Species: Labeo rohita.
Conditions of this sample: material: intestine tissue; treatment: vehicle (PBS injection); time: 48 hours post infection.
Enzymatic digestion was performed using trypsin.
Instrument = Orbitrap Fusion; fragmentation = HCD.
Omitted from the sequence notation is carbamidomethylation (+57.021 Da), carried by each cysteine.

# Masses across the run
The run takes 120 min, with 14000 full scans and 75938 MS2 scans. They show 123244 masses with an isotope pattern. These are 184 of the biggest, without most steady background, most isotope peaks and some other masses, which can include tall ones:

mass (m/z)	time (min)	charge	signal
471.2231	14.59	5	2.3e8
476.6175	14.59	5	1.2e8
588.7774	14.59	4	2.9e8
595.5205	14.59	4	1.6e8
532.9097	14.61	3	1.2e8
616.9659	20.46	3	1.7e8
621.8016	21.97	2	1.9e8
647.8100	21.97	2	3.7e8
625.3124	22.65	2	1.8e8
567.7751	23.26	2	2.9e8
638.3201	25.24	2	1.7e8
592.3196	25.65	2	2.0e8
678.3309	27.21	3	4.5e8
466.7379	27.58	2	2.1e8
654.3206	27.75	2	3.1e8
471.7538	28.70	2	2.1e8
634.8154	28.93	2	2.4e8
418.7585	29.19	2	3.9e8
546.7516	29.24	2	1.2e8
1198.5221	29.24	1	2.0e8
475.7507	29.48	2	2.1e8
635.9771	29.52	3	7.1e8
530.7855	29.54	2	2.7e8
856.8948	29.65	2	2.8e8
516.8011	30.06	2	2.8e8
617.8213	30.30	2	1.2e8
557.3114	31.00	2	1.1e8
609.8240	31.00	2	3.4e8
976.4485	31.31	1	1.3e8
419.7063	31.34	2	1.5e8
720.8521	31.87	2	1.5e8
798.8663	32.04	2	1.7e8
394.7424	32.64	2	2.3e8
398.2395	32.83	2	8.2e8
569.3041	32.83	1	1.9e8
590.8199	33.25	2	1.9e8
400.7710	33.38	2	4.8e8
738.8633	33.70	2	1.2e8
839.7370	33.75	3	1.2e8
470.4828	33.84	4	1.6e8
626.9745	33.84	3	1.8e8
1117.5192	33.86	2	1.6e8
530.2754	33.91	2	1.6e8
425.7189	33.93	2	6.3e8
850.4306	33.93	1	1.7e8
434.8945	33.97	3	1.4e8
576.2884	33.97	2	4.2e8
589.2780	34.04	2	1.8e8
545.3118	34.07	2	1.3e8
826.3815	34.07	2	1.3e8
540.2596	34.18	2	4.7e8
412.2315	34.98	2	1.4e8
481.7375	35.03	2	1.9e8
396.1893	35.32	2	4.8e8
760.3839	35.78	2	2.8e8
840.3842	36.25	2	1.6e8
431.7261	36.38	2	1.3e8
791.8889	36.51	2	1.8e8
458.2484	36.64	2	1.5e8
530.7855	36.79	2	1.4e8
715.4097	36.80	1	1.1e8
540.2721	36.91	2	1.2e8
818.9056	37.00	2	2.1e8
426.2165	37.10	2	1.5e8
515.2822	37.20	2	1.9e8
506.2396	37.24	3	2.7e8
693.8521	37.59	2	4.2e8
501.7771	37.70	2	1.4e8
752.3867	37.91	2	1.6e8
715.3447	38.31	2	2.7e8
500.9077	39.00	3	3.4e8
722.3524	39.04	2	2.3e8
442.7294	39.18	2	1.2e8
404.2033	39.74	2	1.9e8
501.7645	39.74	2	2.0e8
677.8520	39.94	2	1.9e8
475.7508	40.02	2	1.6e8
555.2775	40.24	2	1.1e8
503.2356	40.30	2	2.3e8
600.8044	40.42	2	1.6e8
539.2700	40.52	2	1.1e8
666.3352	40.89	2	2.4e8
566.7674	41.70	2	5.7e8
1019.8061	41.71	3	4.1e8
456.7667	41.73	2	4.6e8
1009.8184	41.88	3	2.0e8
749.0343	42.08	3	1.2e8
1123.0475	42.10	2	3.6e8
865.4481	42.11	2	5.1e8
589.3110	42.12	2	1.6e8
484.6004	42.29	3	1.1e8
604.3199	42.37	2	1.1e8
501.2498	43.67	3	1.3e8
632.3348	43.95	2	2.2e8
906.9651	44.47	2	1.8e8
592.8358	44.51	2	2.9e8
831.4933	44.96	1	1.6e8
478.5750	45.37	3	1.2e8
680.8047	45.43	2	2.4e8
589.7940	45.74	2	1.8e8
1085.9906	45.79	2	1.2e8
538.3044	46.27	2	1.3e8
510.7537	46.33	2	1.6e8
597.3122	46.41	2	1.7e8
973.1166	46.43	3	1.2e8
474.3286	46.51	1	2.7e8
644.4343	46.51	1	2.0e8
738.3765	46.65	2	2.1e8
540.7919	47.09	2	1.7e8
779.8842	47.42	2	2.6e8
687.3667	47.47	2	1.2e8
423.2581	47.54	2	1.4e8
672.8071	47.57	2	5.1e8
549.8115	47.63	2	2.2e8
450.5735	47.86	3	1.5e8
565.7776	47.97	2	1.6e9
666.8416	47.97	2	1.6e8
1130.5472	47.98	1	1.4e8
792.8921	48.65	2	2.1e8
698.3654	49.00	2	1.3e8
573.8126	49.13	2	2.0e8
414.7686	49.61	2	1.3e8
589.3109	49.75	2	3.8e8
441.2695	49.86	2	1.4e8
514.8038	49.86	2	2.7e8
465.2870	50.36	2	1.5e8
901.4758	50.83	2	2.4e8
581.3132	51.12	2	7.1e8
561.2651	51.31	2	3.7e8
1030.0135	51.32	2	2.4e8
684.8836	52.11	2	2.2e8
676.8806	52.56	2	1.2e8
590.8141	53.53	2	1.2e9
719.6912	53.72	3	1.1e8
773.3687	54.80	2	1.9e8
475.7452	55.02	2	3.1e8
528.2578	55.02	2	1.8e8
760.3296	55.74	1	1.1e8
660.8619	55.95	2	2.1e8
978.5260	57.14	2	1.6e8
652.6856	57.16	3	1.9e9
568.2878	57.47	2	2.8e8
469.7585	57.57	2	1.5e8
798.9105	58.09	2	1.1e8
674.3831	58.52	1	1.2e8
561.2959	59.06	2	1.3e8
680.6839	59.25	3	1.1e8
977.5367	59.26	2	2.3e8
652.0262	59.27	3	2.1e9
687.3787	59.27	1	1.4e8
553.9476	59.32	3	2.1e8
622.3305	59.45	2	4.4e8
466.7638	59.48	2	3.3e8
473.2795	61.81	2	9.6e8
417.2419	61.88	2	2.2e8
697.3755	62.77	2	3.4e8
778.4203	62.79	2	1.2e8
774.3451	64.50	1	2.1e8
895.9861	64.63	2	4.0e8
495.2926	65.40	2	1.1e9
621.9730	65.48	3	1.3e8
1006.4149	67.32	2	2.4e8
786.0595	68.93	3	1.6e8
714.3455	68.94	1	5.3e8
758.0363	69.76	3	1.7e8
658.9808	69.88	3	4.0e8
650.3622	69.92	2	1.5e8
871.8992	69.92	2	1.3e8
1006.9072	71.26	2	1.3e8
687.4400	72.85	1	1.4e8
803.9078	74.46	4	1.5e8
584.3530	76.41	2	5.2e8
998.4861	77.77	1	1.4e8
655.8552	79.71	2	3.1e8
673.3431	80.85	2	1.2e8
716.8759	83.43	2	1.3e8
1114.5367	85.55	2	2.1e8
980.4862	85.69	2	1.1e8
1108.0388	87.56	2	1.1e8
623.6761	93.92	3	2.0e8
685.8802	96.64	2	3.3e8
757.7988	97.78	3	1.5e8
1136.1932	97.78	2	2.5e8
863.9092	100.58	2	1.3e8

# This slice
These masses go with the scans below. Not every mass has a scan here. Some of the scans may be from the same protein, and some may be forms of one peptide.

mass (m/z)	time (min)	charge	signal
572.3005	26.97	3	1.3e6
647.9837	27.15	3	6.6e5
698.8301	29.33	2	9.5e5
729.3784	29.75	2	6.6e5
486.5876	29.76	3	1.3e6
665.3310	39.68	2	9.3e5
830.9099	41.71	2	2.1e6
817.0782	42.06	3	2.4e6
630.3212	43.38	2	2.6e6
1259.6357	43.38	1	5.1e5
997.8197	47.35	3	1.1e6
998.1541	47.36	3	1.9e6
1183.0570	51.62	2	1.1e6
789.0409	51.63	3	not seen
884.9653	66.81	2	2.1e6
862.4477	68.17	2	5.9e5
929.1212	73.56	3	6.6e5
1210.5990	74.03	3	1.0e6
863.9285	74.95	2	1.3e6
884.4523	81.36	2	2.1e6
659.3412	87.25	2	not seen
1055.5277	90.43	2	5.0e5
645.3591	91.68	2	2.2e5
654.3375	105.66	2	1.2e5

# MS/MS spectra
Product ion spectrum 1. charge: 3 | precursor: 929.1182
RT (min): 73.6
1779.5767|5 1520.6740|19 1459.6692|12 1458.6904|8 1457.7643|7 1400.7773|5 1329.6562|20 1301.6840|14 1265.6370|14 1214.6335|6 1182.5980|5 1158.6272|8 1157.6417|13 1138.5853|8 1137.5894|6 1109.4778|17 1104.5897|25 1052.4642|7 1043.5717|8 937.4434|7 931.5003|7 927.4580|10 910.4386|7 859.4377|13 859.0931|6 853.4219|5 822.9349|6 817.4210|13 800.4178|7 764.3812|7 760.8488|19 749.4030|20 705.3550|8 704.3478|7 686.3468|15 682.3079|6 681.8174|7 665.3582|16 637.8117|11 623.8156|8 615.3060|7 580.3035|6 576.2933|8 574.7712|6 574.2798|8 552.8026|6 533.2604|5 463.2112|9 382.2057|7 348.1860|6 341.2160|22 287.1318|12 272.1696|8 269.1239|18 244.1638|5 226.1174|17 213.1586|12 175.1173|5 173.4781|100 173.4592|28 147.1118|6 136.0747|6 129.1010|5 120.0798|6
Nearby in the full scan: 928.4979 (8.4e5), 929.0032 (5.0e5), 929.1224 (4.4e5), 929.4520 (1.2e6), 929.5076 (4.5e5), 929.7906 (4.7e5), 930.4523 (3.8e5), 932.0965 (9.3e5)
Proposed sequence: YPNTPLPSGPIQPSGGLGDENQEYVR [probable]
Source protein: Crk (ROHU_020395, A0A498N553)
Fragment ions:
ion	m/z
Imm-Y	136.07
y1	175.12
b6	686.35
y14++	760.85
b8-NH3	853.42
b9-NH3	910.44
b9	927.46
y7	937.44
y8	1052.46
y9	1109.48
b11	1137.59
b12	1265.64
y14	1520.67
Looks chimeric with: NATINNANILLQIDNSK/2 at m/z 928.50, with y1 147.11, b3 287.13, y3 348.19, y4 463.21, y5 576.29, y10 1157.64

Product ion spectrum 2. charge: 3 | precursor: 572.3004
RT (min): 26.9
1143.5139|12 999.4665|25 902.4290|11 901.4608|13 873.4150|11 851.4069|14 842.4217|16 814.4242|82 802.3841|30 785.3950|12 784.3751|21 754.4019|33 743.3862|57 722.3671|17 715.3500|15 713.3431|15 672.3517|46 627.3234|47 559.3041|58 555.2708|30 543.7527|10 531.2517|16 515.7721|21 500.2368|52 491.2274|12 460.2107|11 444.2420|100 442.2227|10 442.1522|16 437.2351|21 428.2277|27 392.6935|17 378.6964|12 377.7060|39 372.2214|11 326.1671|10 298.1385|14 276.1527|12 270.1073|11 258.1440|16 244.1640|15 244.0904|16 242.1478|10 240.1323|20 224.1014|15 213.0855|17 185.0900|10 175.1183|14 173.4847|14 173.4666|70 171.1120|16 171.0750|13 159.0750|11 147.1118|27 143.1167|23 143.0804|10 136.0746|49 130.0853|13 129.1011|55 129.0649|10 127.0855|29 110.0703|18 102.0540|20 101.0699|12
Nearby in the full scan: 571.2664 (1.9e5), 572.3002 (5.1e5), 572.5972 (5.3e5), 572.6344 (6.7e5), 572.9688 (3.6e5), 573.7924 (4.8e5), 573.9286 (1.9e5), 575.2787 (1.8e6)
Proposed sequence: EKKEESAVAAVEPAEK [confident]
Source protein: Calphotin-like isoform X1 (ROHU_010073, A0A498LYL1)
Fragment ions:
ion	m/z
a1	102.05
y1-H2O	129.10
y1-NH3	130.09
y1	147.11
b2-H2O	240.13
internal-AVA	242.15
b2	258.14
y2	276.15
internal-EPA	298.14
internal-VEP	326.17
b7-H2O++	392.69
b8-H2O++	442.22
y4	444.24
y5-H2O	555.27
b12-H2O++	627.32
y6	672.35
b6-H2O	713.34
y7	743.39
b7-H2O	784.38
b7	802.38
y8	814.42
b8	901.46

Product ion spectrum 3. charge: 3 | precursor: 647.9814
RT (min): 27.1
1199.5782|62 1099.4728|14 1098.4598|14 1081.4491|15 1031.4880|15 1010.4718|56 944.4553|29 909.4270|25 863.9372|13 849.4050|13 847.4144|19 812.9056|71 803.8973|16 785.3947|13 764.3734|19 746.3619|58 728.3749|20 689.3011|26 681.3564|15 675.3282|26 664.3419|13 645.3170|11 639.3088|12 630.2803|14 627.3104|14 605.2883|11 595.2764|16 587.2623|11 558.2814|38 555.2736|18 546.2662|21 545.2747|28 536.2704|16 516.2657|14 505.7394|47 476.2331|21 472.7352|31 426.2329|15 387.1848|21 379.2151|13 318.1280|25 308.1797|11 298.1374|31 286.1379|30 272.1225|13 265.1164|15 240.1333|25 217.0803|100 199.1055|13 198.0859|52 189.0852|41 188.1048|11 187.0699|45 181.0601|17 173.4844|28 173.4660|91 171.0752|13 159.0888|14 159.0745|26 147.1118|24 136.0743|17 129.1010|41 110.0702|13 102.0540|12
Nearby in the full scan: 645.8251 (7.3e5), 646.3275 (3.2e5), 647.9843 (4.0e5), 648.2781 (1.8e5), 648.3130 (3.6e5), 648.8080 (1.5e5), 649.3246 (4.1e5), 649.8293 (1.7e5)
Proposed sequence: SETPAEKPASPTAAQAEEK [probable]
Source protein: Calphotin-like isoform X1 (ROHU_010073, A0A498LYL1)
Fragment ions:
ion	m/z
Imm-E	102.05
y1-H2O	129.10
y1	147.11
a2	189.09
b2	217.08
internal-SPT	286.14
internal-PAE	298.14
b3	318.13
y3-H2O	387.18
internal-PAEK	426.23
y9++	472.74
y4	476.23
y5-NH3	587.26
y13++	664.34
y6	675.33
y7	746.36
y15++	764.37
y16-H2O++	803.90
y16++	812.91
y8	847.41
y9	944.46
y10	1031.49
y12	1199.58

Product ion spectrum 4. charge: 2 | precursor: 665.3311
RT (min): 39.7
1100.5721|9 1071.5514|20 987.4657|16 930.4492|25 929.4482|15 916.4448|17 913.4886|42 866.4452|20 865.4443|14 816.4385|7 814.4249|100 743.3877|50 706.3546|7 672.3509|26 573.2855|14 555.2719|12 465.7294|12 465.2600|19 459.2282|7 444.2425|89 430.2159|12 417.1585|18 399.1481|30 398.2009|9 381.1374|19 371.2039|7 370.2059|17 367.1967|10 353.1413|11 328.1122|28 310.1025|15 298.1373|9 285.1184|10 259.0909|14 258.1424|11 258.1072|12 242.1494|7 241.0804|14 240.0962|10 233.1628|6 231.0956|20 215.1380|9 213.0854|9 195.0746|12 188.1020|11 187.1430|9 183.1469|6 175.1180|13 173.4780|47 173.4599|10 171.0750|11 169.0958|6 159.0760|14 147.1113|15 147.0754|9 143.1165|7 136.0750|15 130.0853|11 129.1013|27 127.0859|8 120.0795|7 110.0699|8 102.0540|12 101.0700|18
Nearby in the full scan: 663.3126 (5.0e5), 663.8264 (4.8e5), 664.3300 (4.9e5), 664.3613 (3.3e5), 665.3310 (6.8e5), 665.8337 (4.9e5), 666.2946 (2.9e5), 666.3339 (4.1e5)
Compared with scan 2, this peptide measures about 385.23 Da lighter. Shared peaks include scan 2's y1, y4, y6, y7 and y8. Shifted by that mass: that scan's b7 to 417.16 (b4 here).
Proposed sequence: EESAVAAVEPAEK [confident]
Source protein: Calphotin-like isoform X1 (ROHU_010073, A0A498LYL1)
Fragment ions:
ion	m/z
a1	102.05
y1-H2O	129.10
y1-NH3	130.09
y1	147.11
internal-SA	159.08
internal-PA	169.10
a2	231.10
b2-H2O	241.08
internal-AVA	242.15
y2-H2O	258.14
b2	259.09
internal-EPA	298.14
b3-H2O	328.11
b4-H2O	399.15
b4	417.16
y4	444.24
y5-H2O	555.27
y5	573.29
y6	672.35
y7	743.39
y8	814.42
y9	913.49
y11	1071.55

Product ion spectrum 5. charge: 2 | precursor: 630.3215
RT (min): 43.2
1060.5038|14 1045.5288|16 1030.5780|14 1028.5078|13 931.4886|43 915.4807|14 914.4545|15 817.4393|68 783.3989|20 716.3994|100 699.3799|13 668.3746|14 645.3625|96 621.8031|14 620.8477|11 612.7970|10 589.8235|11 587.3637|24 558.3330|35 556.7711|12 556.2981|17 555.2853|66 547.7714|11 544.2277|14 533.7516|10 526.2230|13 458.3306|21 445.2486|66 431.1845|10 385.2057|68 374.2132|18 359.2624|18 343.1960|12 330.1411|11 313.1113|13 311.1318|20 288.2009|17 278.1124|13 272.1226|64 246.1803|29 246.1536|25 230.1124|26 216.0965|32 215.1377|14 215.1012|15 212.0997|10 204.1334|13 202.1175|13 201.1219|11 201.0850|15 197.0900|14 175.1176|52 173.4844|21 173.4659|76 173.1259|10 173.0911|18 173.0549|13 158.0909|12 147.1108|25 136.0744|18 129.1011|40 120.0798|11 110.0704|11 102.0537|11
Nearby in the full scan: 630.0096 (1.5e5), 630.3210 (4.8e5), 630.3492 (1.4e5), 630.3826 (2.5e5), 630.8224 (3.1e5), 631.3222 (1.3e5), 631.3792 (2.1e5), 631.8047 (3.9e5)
Proposed sequence: (ac)-ATNNTASIAQAR [confident]
Source protein: Gamma-aminobutyric acid receptor subunit alpha-2-like isoform X2 (ROHU_032672, A0A498LEW5)
Fragment ions:
ion	m/z
y1-NH3	158.09
internal-TA	173.09
internal-SI-CO	173.13
y1	175.12
b2-H2O	197.09
internal-SI	201.12
b2	215.10
internal-TN	216.10
y2	246.15
b3-H2O	311.13
internal-TNN	330.14
internal-ASIA	343.20
y3	374.21
internal-TNNT	431.18
y4	445.25
b5-H2O	526.22
b5	544.23
y5	558.33
parent-NH3++	621.80
y6	645.36
y7-NH3	699.38
y7	716.40
y8	817.44
y9-NH3	914.45
y9	931.49
y10-NH3	1028.51
y10	1045.53

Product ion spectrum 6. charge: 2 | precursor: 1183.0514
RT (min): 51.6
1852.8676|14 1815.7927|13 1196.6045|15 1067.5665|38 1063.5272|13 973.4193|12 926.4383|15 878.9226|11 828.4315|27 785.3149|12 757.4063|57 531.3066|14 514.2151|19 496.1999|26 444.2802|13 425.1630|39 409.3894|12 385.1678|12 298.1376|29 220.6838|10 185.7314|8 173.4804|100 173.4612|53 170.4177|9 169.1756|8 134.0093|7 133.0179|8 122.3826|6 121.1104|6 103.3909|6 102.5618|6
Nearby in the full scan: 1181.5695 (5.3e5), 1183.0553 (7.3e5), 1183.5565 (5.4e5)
Proposed sequence: EPTDAPEASAAEEPAAAPESPVTK [probable]
Source protein: Calphotin-like isoform X1 (ROHU_010073, A0A498LYL1)
Fragment ions:
ion	m/z
internal-APE	298.14
internal-PTDA	385.17
b4-H2O	425.16
y4	444.28
b5-H2O	496.20
b5	514.22
y5	531.31
y7	757.41
y8	828.43
y19++	926.44
y11	1067.57
y12	1196.60

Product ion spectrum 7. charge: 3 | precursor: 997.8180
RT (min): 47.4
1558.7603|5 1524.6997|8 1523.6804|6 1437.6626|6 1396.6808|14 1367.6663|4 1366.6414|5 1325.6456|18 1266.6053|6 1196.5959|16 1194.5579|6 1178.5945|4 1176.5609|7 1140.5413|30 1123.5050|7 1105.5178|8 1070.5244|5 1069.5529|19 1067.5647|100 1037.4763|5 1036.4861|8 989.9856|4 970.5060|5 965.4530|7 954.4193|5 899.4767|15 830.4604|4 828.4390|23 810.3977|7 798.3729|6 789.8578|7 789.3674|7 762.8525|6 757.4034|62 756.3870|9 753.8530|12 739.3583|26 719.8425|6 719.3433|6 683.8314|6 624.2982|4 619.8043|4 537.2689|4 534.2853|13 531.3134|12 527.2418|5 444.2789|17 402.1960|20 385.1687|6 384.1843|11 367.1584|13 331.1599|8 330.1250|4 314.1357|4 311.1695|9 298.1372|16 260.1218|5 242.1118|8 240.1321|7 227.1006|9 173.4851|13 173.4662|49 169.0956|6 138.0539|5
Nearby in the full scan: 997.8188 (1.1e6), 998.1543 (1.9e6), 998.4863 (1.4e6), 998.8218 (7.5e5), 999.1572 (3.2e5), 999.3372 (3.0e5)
Compared with scan 6, the neutral mass is about 626.34 Da heavier. Recurring here: that scan's y4, y5, y7, y8, y11 and y12. Shifted by that mass: scan 6's b5 to 1140.54 (b12 here).
Proposed sequence: TSAAAPKEPTDAPEASAAEEPAAAPESPVTK [confident]
Source protein: Calphotin-like isoform X1 (ROHU_010073, A0A498LYL1)
Fragment ions:
ion	m/z
internal-AP	169.10
internal-EP	227.10
internal-AAP	240.13
b3-H2O	242.11
b3	260.12
internal-APE	298.14
internal-AAAP	311.17
internal-AEE	330.13
b4	331.16
b5-H2O	384.18
internal-PTDA	385.17
b5	402.20
y4	444.28
internal-PEASAA	527.24
y5	531.31
y11++	534.29
b14++	683.83
b15++	719.34
b15++ isotope	719.84
b8-NH3	739.36
b16-H2O++	753.85
b8	756.39
y7	757.40
b16++	762.85
b17-H2O++	789.37
b17-NH3++	789.86
b17++	798.37
y8	828.44
y9	899.48
b20-NH3++	954.42
y10	970.51
y11	1067.56
b12-NH3	1123.51
b12	1140.54
y12-H2O	1178.59
y12	1196.60
y13	1325.65
b14	1366.64
y14	1396.68
b15	1437.66
b16	1524.70

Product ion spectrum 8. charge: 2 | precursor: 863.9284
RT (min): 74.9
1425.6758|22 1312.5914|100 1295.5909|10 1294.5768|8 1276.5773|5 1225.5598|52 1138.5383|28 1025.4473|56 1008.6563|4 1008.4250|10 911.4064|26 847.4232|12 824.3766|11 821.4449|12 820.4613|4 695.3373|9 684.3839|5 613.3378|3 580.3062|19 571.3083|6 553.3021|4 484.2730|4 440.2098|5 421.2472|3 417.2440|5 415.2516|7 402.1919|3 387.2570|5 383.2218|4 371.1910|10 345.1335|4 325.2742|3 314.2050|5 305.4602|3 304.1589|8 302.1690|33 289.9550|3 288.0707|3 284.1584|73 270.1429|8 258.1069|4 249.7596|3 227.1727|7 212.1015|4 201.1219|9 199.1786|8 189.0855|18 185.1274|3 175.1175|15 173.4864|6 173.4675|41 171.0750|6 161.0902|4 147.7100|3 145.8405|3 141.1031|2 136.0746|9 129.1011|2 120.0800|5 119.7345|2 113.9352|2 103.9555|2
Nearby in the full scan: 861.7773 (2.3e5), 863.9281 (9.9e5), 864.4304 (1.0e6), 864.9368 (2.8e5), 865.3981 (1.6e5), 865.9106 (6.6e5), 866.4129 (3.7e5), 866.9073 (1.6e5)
Proposed sequence: TSLLSSLNSEDYIER [confident]
Source protein: 15-hydroxyprostaglandin dehydrogenase [NAD(+)] (H4Q32_018910, A0ABQ8LJS5)
Fragment ions:
ion	m/z
Imm-Y	136.07
a2	161.09
b2-H2O	171.08
y1	175.12
b2	189.09
internal-LL-CO	199.18
internal-SL	201.12
internal-LL	227.17
b3-H2O	284.16
b3	302.17
y2	304.16
internal-SLL	314.21
a4	387.26
b4	415.25
y3	417.24
b5-H2O	484.27
b6-H2O	571.31
y4	580.31
b7-H2O	684.38
y5	695.34
y6	824.38
y7	911.41
y8-NH3	1008.43
y8	1025.45
y9	1138.54
y10	1225.56
y11-H2O	1294.58
y11-H2O isotope	1295.59
y11	1312.59
y12	1425.68

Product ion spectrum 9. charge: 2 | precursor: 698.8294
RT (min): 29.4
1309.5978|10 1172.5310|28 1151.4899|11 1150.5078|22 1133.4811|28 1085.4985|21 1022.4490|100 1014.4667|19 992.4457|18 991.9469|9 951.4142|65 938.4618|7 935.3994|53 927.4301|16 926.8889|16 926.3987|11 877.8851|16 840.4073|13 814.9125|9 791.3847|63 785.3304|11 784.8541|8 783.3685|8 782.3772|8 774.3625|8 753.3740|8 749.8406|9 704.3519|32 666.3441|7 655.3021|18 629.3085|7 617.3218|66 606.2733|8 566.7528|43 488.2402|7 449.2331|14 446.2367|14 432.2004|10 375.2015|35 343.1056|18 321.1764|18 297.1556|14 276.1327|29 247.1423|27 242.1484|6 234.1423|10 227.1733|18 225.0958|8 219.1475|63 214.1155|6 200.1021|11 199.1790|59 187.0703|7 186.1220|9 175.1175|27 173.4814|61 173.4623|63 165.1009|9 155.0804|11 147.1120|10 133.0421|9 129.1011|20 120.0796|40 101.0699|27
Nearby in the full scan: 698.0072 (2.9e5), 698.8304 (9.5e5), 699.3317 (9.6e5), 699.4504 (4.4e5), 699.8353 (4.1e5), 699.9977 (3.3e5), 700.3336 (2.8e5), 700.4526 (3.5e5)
Proposed sequence: VFQACSSPAQSSK [confident]
Source protein: Glypican-1 (ROHU_005484, A0A498N4S2)
Fragment ions:
ion	m/z
Imm-Q	101.07
Imm-F	120.08
y1-H2O	129.10
Imm-C(cam)	133.04
y1	147.11
internal-QA	200.10
a2	219.15
y2	234.14
b2	247.14
internal-FQ	276.13
internal-PAQ	297.16
y3	321.18
b3	375.20
b4	446.24
y4	449.23
y11-H2O++	566.75
y6	617.32
y7	704.35
y8-NH3	774.36
y8	791.38
y9	951.41
y10	1022.45
y11-NH3	1133.48
y11	1150.51

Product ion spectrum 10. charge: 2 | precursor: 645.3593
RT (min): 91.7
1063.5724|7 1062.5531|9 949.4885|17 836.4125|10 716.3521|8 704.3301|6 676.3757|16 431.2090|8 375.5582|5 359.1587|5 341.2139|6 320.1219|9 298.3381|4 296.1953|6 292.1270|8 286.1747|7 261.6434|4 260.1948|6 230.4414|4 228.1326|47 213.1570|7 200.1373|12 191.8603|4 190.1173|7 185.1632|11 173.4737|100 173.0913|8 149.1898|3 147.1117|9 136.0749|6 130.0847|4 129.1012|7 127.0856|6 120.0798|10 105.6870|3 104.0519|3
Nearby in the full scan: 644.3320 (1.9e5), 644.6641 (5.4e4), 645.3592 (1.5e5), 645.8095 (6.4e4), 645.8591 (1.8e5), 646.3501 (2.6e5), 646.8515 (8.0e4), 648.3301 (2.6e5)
Proposed sequence: INILCPWFVK [probable]
Source protein: 15-hydroxyprostaglandin dehydrogenase [NAD(+)] (H4Q32_018910, A0ABQ8LJS5)
Fragment ions:
ion	m/z
Imm-F	120.08
y1-H2O	129.10
y1-NH3	130.08
y1	147.11
a2	200.14
b2	228.13
b3	341.21
y5	676.38
y6	836.41
y7	949.49

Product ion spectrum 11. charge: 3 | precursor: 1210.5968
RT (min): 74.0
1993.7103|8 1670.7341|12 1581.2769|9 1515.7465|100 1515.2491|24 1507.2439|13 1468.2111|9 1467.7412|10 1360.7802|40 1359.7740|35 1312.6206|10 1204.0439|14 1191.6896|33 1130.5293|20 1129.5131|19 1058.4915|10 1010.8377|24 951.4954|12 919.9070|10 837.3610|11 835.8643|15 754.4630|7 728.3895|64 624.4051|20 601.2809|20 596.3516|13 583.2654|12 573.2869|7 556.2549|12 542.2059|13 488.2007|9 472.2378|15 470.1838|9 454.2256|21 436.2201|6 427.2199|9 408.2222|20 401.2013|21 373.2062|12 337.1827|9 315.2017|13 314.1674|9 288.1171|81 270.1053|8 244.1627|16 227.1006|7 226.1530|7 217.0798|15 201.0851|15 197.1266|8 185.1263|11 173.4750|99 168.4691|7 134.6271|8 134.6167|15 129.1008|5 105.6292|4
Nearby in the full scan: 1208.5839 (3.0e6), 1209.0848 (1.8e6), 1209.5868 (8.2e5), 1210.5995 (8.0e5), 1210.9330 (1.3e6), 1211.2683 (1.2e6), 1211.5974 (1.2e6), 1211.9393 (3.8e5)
Proposed sequence: SEALAEPPAAAPEEHASAPEAEDPAPVLEEPVLAPK [probable]
Source protein: Calphotin-like isoform X1 (ROHU_010073, A0A498LYL1)
Fragment ions:
ion	m/z
y1-H2O	129.10
b2	217.08
y2-H2O	226.15
y2	244.16
b3-H2O	270.11
b3	288.12
internal-EAL	314.17
y3	315.20
internal-PPAA	337.18
a4	373.21
b4	401.20
internal-PPAAA	408.22
b5-H2O	454.23
b5	472.24
internal-PEAED	542.21
a6	573.29
b6-H2O	583.27
y11++	596.35
b6	601.28
y6	624.41
y11	1191.69
y13	1359.77
y13 isotope	1360.78
y30++	1515.25

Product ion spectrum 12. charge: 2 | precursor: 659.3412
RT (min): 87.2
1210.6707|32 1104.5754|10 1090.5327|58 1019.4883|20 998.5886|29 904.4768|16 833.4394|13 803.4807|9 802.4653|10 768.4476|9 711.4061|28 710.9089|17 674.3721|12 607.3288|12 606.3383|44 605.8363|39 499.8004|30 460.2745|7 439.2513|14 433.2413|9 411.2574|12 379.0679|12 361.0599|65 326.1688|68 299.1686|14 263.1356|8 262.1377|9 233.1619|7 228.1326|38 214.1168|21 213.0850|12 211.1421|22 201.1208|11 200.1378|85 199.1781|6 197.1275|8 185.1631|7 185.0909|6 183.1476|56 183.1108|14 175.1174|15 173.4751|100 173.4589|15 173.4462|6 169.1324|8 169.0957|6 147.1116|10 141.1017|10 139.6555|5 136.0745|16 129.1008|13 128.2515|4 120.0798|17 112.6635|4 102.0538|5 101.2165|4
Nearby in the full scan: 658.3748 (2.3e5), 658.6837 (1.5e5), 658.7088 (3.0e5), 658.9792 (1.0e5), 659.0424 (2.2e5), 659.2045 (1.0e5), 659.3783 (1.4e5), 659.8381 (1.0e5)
Proposed sequence: NLADAMLEVVDK [confident]
Source protein: Glypican-1 (ROHU_005484, A0A498N4S2)
Fragment ions:
ion	m/z
Imm-E	102.05
y1-H2O	129.10
y1	147.11
a2	200.14
b2	228.13
y2	262.14
b3	299.17
y4	460.27
y7	833.44
y8	904.48
y9	1019.49
y10	1090.53

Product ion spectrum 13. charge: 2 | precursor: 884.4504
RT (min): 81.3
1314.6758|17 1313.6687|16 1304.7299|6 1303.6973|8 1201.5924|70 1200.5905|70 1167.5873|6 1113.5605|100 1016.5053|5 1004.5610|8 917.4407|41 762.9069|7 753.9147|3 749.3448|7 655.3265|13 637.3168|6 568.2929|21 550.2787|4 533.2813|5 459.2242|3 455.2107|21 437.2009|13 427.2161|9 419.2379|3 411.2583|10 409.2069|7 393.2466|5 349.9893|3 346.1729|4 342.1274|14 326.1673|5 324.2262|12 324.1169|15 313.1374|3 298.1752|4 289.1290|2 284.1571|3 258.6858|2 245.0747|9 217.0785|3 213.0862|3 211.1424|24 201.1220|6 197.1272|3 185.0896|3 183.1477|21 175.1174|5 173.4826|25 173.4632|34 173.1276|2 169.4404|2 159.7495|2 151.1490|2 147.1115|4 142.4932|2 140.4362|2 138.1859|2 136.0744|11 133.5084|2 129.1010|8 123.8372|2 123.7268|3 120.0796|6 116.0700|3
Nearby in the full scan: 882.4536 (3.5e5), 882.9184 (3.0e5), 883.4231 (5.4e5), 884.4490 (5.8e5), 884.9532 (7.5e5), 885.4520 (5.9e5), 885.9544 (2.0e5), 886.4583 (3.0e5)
Proposed sequence: EDPLLSPVPASENPFR [confident]
Source protein: Gamma-aminobutyric acid receptor subunit alpha-2-like isoform X2 (ROHU_032672, A0A498LEW5)
Fragment ions:
ion	m/z
Imm-F	120.08
internal-LS-CO	173.13
y1	175.12
internal-PL-CO	183.15
internal-SP	185.09
internal-PV	197.13
internal-LS	201.12
internal-PL	211.14
internal-DP	213.09
a2	217.08
b2	245.07
internal-SPV	284.16
internal-LSP	298.18
b3-H2O	324.12
internal-PLL	324.23
internal-DPL	326.17
b3	342.13
internal-PLLS	411.26
y3	419.24
a4	427.22
b4-H2O	437.20
b4	455.21
y8++	459.22
y4	533.28
b5-H2O	550.28
b5	568.29
b6-H2O	637.32
b6	655.33
y6	749.34
y8	917.44
y9	1016.51
y10	1113.56
y11	1200.59
y11 isotope	1201.59
y12	1313.67
y12 isotope	1314.68

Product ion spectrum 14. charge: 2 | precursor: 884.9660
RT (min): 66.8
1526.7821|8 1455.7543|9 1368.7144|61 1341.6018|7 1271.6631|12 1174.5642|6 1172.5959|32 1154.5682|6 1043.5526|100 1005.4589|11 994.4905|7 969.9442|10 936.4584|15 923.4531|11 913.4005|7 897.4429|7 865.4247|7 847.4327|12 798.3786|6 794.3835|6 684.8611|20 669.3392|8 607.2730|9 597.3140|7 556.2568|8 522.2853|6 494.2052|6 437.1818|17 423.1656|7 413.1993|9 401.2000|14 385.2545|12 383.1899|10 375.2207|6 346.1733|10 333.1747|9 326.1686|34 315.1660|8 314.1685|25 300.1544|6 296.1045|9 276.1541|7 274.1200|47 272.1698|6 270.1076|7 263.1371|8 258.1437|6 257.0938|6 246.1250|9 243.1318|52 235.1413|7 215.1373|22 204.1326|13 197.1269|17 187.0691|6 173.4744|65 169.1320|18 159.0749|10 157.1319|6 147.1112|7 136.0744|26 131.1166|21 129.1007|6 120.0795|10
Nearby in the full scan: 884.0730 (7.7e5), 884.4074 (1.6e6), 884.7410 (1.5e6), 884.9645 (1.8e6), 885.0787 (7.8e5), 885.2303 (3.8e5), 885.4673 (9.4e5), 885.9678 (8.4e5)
Proposed sequence: LEASPVEPVTEEIVEK [confident]
Source protein: Calphotin-like isoform X1 (ROHU_010073, A0A498LYL1)
Fragment ions:
ion	m/z
y1-H2O	129.10
y1	147.11
internal-AS	159.07
internal-PV-CO	169.13
internal-PV	197.13
a2	215.14
b2	243.13
y2-H2O	258.14
y2	276.15
b3	314.17
internal-PVE	326.17
y3	375.22
b4-H2O	383.19
b4	401.20
internal-SPVE	413.20
y9++	522.29
internal-PVTEE	556.26
b6	597.31
internal-PVTEEI	669.34
y12++	684.86
y7	847.43
y9	1043.55
y10	1172.60
y11	1271.66
y12	1368.71
y13	1455.75
y14	1526.78

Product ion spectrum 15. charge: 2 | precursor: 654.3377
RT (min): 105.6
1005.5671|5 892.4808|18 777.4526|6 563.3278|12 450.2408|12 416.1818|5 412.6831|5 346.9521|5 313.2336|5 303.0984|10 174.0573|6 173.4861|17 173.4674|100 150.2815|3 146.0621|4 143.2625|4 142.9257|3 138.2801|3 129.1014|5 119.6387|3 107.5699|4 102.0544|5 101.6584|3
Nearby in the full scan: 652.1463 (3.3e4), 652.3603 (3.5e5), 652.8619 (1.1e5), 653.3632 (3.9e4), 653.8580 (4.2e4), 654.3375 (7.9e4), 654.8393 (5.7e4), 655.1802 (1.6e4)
Proposed sequence: (ac)-MEIDTLLGAFR [confident]
Source protein: Serine threonine-phosphatase 4 regulatory subunit 2-A-like protein (ROHU_013770, A0A498MZN2)
Fragment ions:
ion	m/z
Imm-E	102.05
a1	146.06
b1	174.06
b2	303.10
b3	416.18
y4	450.24
y5	563.33
y7	777.45
y8	892.48
y9	1005.57

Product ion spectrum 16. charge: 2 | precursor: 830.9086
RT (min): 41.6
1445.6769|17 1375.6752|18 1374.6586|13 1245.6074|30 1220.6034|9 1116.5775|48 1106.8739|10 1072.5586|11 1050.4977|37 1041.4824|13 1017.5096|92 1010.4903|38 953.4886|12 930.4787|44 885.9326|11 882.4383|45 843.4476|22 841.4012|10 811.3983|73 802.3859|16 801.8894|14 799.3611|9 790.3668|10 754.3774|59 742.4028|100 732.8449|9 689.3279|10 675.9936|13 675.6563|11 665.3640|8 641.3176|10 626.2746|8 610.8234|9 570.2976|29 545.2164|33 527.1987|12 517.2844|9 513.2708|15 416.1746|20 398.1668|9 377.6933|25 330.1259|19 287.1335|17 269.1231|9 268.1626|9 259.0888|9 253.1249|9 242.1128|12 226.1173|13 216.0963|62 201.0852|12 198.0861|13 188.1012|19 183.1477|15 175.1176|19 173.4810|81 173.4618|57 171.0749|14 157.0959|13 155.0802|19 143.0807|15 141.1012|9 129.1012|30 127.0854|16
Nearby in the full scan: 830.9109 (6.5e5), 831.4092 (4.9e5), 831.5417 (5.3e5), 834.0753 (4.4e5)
Proposed sequence: NTAEEVSSTPGAQLEK [confident]
Source protein: Glypican-1 (ROHU_005484, A0A498N4S2)
Fragment ions:
ion	m/z
y1-H2O	129.10
a2	188.10
b2-H2O	198.09
b2	216.10
internal-PGA	226.12
b3-H2O	269.12
b3	287.13
internal-AEE	330.13
b4-H2O	398.17
b4	416.17
b5-H2O	527.20
b5	545.22
b6-H2O	626.27
y7	742.40
y8	843.45
y9	930.48
y10	1017.51
y11	1116.58
y12	1245.61
y13	1374.66

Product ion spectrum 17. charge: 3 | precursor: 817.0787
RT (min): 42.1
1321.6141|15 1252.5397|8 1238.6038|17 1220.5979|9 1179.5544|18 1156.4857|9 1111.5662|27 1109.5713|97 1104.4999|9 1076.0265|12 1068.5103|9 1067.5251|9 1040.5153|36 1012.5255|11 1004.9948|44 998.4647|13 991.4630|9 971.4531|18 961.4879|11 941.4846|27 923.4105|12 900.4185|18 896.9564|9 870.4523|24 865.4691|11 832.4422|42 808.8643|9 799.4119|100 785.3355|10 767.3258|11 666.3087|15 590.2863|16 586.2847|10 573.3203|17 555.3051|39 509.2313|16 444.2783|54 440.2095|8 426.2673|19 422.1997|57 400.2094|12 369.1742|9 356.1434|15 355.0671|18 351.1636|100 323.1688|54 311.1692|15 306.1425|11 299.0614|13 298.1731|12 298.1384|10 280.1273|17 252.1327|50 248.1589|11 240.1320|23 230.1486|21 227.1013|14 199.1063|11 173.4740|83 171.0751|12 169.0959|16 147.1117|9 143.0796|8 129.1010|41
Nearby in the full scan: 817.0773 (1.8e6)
Proposed sequence: EPAAASEEPVTKEPAAAPEEPVTK as its M+1 isotope [confident]
Source protein: Calphotin-like isoform X1 (ROHU_010073, A0A498LYL1)
Fragment ions:
ion	m/z
y1-H2O	129.10
internal-AA	143.08
y1	147.11
internal-PA	169.10
a2	199.11
b2	227.10
y2-H2O	230.15
internal-PAA	240.13
y2	248.16
b3-H2O	280.13
b3	298.14
internal-PVT	298.17
internal-PAAA	311.17
b4-H2O	351.16
internal-EEP	356.14
b4	369.17
y7++	400.21
b5-H2O	422.20
y4-H2O	426.27
b5	440.21
y4	444.28
b6-H2O	509.23
y5-H2O	555.31
y5	573.32
b8-H2O	767.33
b8	785.34
y7	799.41
y16++	832.44
y8	870.45
y17++	896.96
y9	941.48
y18++	961.49
y19++	1004.99
y10	1012.53
y20++	1040.52
y21-NH3++	1067.53
y21++	1076.03
y11	1109.57
y22++	1111.57
y12-H2O	1220.60
y12	1238.60
b13-H2O	1321.61

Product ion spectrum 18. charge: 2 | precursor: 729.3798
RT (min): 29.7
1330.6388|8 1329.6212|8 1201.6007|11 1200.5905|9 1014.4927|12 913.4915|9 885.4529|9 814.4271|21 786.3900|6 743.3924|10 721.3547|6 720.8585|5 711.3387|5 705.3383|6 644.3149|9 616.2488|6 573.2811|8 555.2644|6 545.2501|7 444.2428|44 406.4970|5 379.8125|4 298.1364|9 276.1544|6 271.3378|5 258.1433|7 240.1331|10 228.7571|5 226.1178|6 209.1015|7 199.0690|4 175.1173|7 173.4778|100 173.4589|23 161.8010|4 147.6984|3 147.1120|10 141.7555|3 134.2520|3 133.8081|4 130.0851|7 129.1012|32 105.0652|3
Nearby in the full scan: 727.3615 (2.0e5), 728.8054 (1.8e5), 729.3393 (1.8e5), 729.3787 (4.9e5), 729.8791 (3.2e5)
Relative to scan 4, this peptide measures about 128.10 Da heavier. The peaks in common include that scan's y1, y4, y5, y7, y8 and y9. Shifted by that mass: scan 4's b4 to 545.25 (b5 here).
Proposed sequence: KEESAVAAVEPAEK [confident]
Source protein: Calphotin-like isoform X1 (ROHU_010073, A0A498LYL1)
Fragment ions:
ion	m/z
y1-H2O	129.10
y1-NH3	130.09
y1	147.11
b2-H2O	240.13
b2	258.14
y2	276.15
internal-EPA	298.14
y4	444.24
b5	545.25
y5-H2O	555.26
y5	573.28
b6	644.31
parent-NH3++	720.86
parent-NH3++ isotope	721.35
y7	743.39
b8	786.39
y8	814.43
b9	885.45
y9	913.49
b10	1014.49
y12	1200.59
y12 isotope	1201.60
y13	1329.62

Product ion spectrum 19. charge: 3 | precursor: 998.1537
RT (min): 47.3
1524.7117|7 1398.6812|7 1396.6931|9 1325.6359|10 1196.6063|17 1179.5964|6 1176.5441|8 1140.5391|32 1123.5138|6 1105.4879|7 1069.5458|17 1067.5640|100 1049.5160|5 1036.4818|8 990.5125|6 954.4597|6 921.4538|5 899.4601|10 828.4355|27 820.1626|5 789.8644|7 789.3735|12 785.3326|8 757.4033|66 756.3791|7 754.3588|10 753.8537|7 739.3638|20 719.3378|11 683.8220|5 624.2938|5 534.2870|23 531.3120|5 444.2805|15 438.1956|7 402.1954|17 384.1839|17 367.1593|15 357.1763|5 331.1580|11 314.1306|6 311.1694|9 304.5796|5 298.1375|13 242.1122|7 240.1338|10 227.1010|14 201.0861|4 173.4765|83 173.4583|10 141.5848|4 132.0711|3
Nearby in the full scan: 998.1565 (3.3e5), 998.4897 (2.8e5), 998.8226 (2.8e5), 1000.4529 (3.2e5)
Proposed sequence: TSAAAPKEPTDAPEASAAEEPAAAPESPVTK as its M+1 isotope [confident]
Source protein: Calphotin-like isoform X1 (ROHU_010073, A0A498LYL1)
Fragment ions:
ion	m/z
internal-EA	201.09
internal-EP	227.10
internal-AAP	240.13
b3-H2O	242.11
internal-APE	298.14
internal-AAAP	311.17
internal-PTD	314.13
b4	331.16
b5-H2O	384.18
b5	402.20
y4	444.28
y5	531.31
y11++	534.29
b14++	683.82
b15++	719.34
b8-NH3	739.36
b16-H2O++	753.85
b16-NH3++	754.36
b8	756.38
y7	757.40
b17-H2O++	789.37
b17-NH3++	789.86
y8	828.44
y9	899.46
y11	1067.56
b12-NH3	1123.51
b12	1140.54
y12-NH3	1179.60
y12	1196.61
y13	1325.64
y14	1396.69
b16	1524.71

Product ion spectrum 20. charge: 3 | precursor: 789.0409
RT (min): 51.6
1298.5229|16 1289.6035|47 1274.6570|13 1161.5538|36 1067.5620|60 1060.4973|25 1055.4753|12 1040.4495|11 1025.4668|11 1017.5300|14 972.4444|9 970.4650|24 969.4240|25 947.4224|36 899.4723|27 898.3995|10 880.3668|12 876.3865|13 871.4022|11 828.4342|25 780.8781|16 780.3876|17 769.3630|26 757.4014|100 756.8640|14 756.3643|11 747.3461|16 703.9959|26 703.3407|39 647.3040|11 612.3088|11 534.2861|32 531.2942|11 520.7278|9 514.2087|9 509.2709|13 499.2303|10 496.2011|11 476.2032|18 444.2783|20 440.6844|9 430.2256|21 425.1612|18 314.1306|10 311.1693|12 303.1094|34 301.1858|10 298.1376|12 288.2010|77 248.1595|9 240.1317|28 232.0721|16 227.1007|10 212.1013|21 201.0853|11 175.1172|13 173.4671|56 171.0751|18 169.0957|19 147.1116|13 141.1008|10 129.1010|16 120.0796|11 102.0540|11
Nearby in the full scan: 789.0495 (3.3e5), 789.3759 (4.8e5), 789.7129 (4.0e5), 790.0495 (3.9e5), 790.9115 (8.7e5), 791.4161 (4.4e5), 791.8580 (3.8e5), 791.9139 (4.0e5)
Same neutral mass as scan 6, in a different charge state and at about the same time. Recurring here: scan 6's b5, y4, y7, y8 and y11.
Proposed sequence: EPTDAPEASAAEEPAAAPESPVTK [probable]
Source protein: Calphotin-like isoform X1 (ROHU_010073, A0A498LYL1)
Fragment ions:
ion	m/z
a1	102.05
y1-H2O	129.10
y1	147.11
b2	227.10
internal-PAA	240.13
y2	248.16
internal-APE	298.14
internal-PAAA	311.17
internal-PTD	314.13
b4-H2O	425.16
y4	444.28
b5-H2O	496.20
b5	514.21
y11++	534.29
y7	757.40
y16-NH3++	769.36
y8	828.43
b9-H2O	880.37
y9	899.47
b10	969.42
b11	1040.45
y11	1067.56
b13	1298.52
Looks chimeric with: ACALTIAETDTPGEK/2 at m/z 788.88, with b2 232.07, b3 303.11, y4 430.23, y7 747.35, y8 876.39, y9 947.42, y11 1161.55

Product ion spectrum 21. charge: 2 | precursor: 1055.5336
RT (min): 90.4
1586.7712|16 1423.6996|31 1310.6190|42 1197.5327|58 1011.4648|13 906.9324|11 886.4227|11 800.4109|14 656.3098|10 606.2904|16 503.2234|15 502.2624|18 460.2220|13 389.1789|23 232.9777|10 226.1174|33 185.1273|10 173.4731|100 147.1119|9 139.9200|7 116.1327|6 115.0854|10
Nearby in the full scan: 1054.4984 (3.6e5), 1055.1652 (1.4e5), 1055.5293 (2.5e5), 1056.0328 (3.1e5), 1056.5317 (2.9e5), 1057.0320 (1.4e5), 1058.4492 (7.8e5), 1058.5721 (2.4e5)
Proposed sequence: ALNPQYIIGEEYLECVAK [probable]
Source protein: Glypican-1 (ROHU_005484, A0A498N4S2)
Fragment ions:
ion	m/z
y1	147.11
b2	185.13
internal-PQ	226.12
internal-PQY	389.18
y4-NH3	460.22
internal-PQYI	502.26
internal-NPQY	503.22
y5	606.29
b7	800.41
y8	1011.46
y10	1197.53
y11	1310.62
y12	1423.70
y13	1586.77

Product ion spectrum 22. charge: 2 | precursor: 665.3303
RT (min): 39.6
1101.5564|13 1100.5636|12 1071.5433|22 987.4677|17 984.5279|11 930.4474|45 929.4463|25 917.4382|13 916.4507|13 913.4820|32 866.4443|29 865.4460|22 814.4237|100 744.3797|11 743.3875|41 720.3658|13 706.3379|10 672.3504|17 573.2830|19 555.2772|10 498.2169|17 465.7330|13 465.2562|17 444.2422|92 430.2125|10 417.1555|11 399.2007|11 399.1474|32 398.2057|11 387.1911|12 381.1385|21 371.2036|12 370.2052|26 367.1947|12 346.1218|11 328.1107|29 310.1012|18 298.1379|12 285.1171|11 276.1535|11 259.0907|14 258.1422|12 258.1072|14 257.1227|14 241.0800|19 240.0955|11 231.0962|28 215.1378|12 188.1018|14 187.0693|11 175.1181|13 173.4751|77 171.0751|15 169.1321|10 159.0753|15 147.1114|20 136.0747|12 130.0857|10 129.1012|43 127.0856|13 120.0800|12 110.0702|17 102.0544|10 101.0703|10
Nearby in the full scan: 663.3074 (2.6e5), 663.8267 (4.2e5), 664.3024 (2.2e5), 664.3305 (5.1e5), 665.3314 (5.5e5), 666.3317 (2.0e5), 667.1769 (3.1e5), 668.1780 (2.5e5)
Same precursor as scan 4 and at about the same time. Recurring here: scan 4's b2, b4, y1, y4, y5, y6, y7 and y8.
Proposed sequence: EESAVAAVEPAEK [confident]
Source protein: Calphotin-like isoform X1 (ROHU_010073, A0A498LYL1)
Fragment ions:
ion	m/z
a1	102.05
y1-H2O	129.10
y1-NH3	130.09
y1	147.11
internal-SA	159.08
a2	231.10
b2-H2O	241.08
y2-H2O	258.14
b2	259.09
y2	276.15
internal-EPA	298.14
b3-H2O	328.11
b3	346.12
b4-H2O	399.15
y8-NH3++	399.20
b4	417.16
y4	444.24
b5-H2O	498.22
y5-H2O	555.28
y5	573.28
y6	672.35
y7	743.39
y8	814.42
y10	984.53

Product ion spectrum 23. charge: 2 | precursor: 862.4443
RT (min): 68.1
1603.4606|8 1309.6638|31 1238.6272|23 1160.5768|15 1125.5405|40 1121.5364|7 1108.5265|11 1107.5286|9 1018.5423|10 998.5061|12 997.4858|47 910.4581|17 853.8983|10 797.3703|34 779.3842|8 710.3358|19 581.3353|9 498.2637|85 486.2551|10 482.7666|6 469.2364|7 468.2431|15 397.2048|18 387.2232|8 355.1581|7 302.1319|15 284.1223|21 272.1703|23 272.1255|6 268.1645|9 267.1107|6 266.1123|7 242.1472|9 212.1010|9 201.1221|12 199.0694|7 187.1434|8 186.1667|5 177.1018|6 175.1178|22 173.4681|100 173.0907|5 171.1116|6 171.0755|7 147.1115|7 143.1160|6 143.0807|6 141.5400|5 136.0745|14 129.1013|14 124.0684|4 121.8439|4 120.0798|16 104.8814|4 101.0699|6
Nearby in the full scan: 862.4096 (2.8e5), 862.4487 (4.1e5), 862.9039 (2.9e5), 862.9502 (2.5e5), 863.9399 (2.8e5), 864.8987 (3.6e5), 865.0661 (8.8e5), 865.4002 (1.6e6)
Proposed sequence: EATIALQSLSPDPEPR [confident]
Source protein: EKC/KEOPS complex subunit LAGE3 (H4Q32_022037, A0ABQ8M9K0)
Fragment ions:
ion	m/z
Imm-Q	101.07
a2	173.09
y1	175.12
internal-SL	201.12
internal-LQ	242.15
y2	272.17
b3-H2O	284.12
b3	302.13
b4-H2O	397.20
b5-H2O	468.24
b5	486.26
y4	498.26
y6	710.34
y7	797.37
y8	910.46
y9	997.49
y10-H2O	1107.53
y10-NH3	1108.53
y10	1125.54
y11	1238.63
y12	1309.66

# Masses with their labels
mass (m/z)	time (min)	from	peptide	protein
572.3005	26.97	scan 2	EKKEESAVAAVEPAEK	Calphotin-like isoform X1 (A0A498LYL1)
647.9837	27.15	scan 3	SETPAEKPASPTAAQAEEK	Calphotin-like isoform X1 (A0A498LYL1)
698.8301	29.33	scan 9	VFQACSSPAQSSK	Glypican-1 (A0A498N4S2)
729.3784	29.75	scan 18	KEESAVAAVEPAEK	Calphotin-like isoform X1 (A0A498LYL1)
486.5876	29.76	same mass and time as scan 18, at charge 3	KEESAVAAVEPAEK	Calphotin-like isoform X1 (A0A498LYL1)
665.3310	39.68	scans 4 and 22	EESAVAAVEPAEK	Calphotin-like isoform X1 (A0A498LYL1)
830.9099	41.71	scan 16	NTAEEVSSTPGAQLEK	Glypican-1 (A0A498N4S2)
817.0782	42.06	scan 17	EPAAASEEPVTKEPAAAPEEPVTK as its M+1 isotope	Calphotin-like isoform X1 (A0A498LYL1)
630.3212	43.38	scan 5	(ac)-ATNNTASIAQAR	Gamma-aminobutyric acid receptor subunit alpha-2-like isoform X2 (A0A498LEW5)
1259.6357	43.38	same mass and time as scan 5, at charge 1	(ac)-ATNNTASIAQAR	Gamma-aminobutyric acid receptor subunit alpha-2-like isoform X2 (A0A498LEW5)
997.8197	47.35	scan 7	TSAAAPKEPTDAPEASAAEEPAAAPESPVTK	Calphotin-like isoform X1 (A0A498LYL1)
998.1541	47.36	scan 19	TSAAAPKEPTDAPEASAAEEPAAAPESPVTK as its M+1 isotope	Calphotin-like isoform X1 (A0A498LYL1)
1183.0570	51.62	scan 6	EPTDAPEASAAEEPAAAPESPVTK	Calphotin-like isoform X1 (A0A498LYL1)
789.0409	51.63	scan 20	EPTDAPEASAAEEPAAAPESPVTK	Calphotin-like isoform X1 (A0A498LYL1)
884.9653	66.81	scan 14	LEASPVEPVTEEIVEK	Calphotin-like isoform X1 (A0A498LYL1)
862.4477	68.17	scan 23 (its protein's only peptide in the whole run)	EATIALQSLSPDPEPR	EKC/KEOPS complex subunit LAGE3 (A0ABQ8M9K0) (rests on one peptide)
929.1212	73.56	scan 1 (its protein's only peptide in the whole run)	YPNTPLPSGPIQPSGGLGDENQEYVR	Crk (A0A498N553) (rests on one peptide)
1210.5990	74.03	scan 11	SEALAEPPAAAPEEHASAPEAEDPAPVLEEPVLAPK	Calphotin-like isoform X1 (A0A498LYL1)
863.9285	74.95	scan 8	TSLLSSLNSEDYIER	15-hydroxyprostaglandin dehydrogenase [NAD(+)] (A0ABQ8LJS5)
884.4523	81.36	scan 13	EDPLLSPVPASENPFR	Gamma-aminobutyric acid receptor subunit alpha-2-like isoform X2 (A0A498LEW5)
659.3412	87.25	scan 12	NLADAMLEVVDK	Glypican-1 (A0A498N4S2)
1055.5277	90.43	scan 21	ALNPQYIIGEEYLECVAK	Glypican-1 (A0A498N4S2)
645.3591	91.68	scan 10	INILCPWFVK	15-hydroxyprostaglandin dehydrogenase [NAD(+)] (A0ABQ8LJS5)
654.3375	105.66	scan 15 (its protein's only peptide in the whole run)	(ac)-MEIDTLLGAFR	Serine threonine-phosphatase 4 regulatory subunit 2-A-like protein (A0A498MZN2) (rests on one peptide)

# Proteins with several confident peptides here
- Scans 2, 3, 4, 6, 7, 11, 14, 17, 18, 19, 20 and 22: 9 peptides of Calphotin-like isoform X1 (ROHU_010073, A0A498LYL1). These scans cover residues 19-34, 62-80, 144-174, 187-210 and 306-357 of its 575 residues.
- Scans 5 and 13: 2 peptides of Gamma-aminobutyric acid receptor subunit alpha-2-like isoform X2 (ROHU_032672, A0A498LEW5). These scans cover residues 2-13 and 47-62 of its 498 residues.
- Scans 8 and 10: 2 peptides of 15-hydroxyprostaglandin dehydrogenase [NAD(+)] (H4Q32_018910, A0ABQ8LJS5). These scans cover residues 203-227 of its 295 residues.
- Scans 9, 12, 16 and 21: 4 peptides of Glypican-1 (ROHU_005484, A0A498N4S2). These scans cover residues 154-171, 269-280, 316-328 and 338-353 of its 525 residues.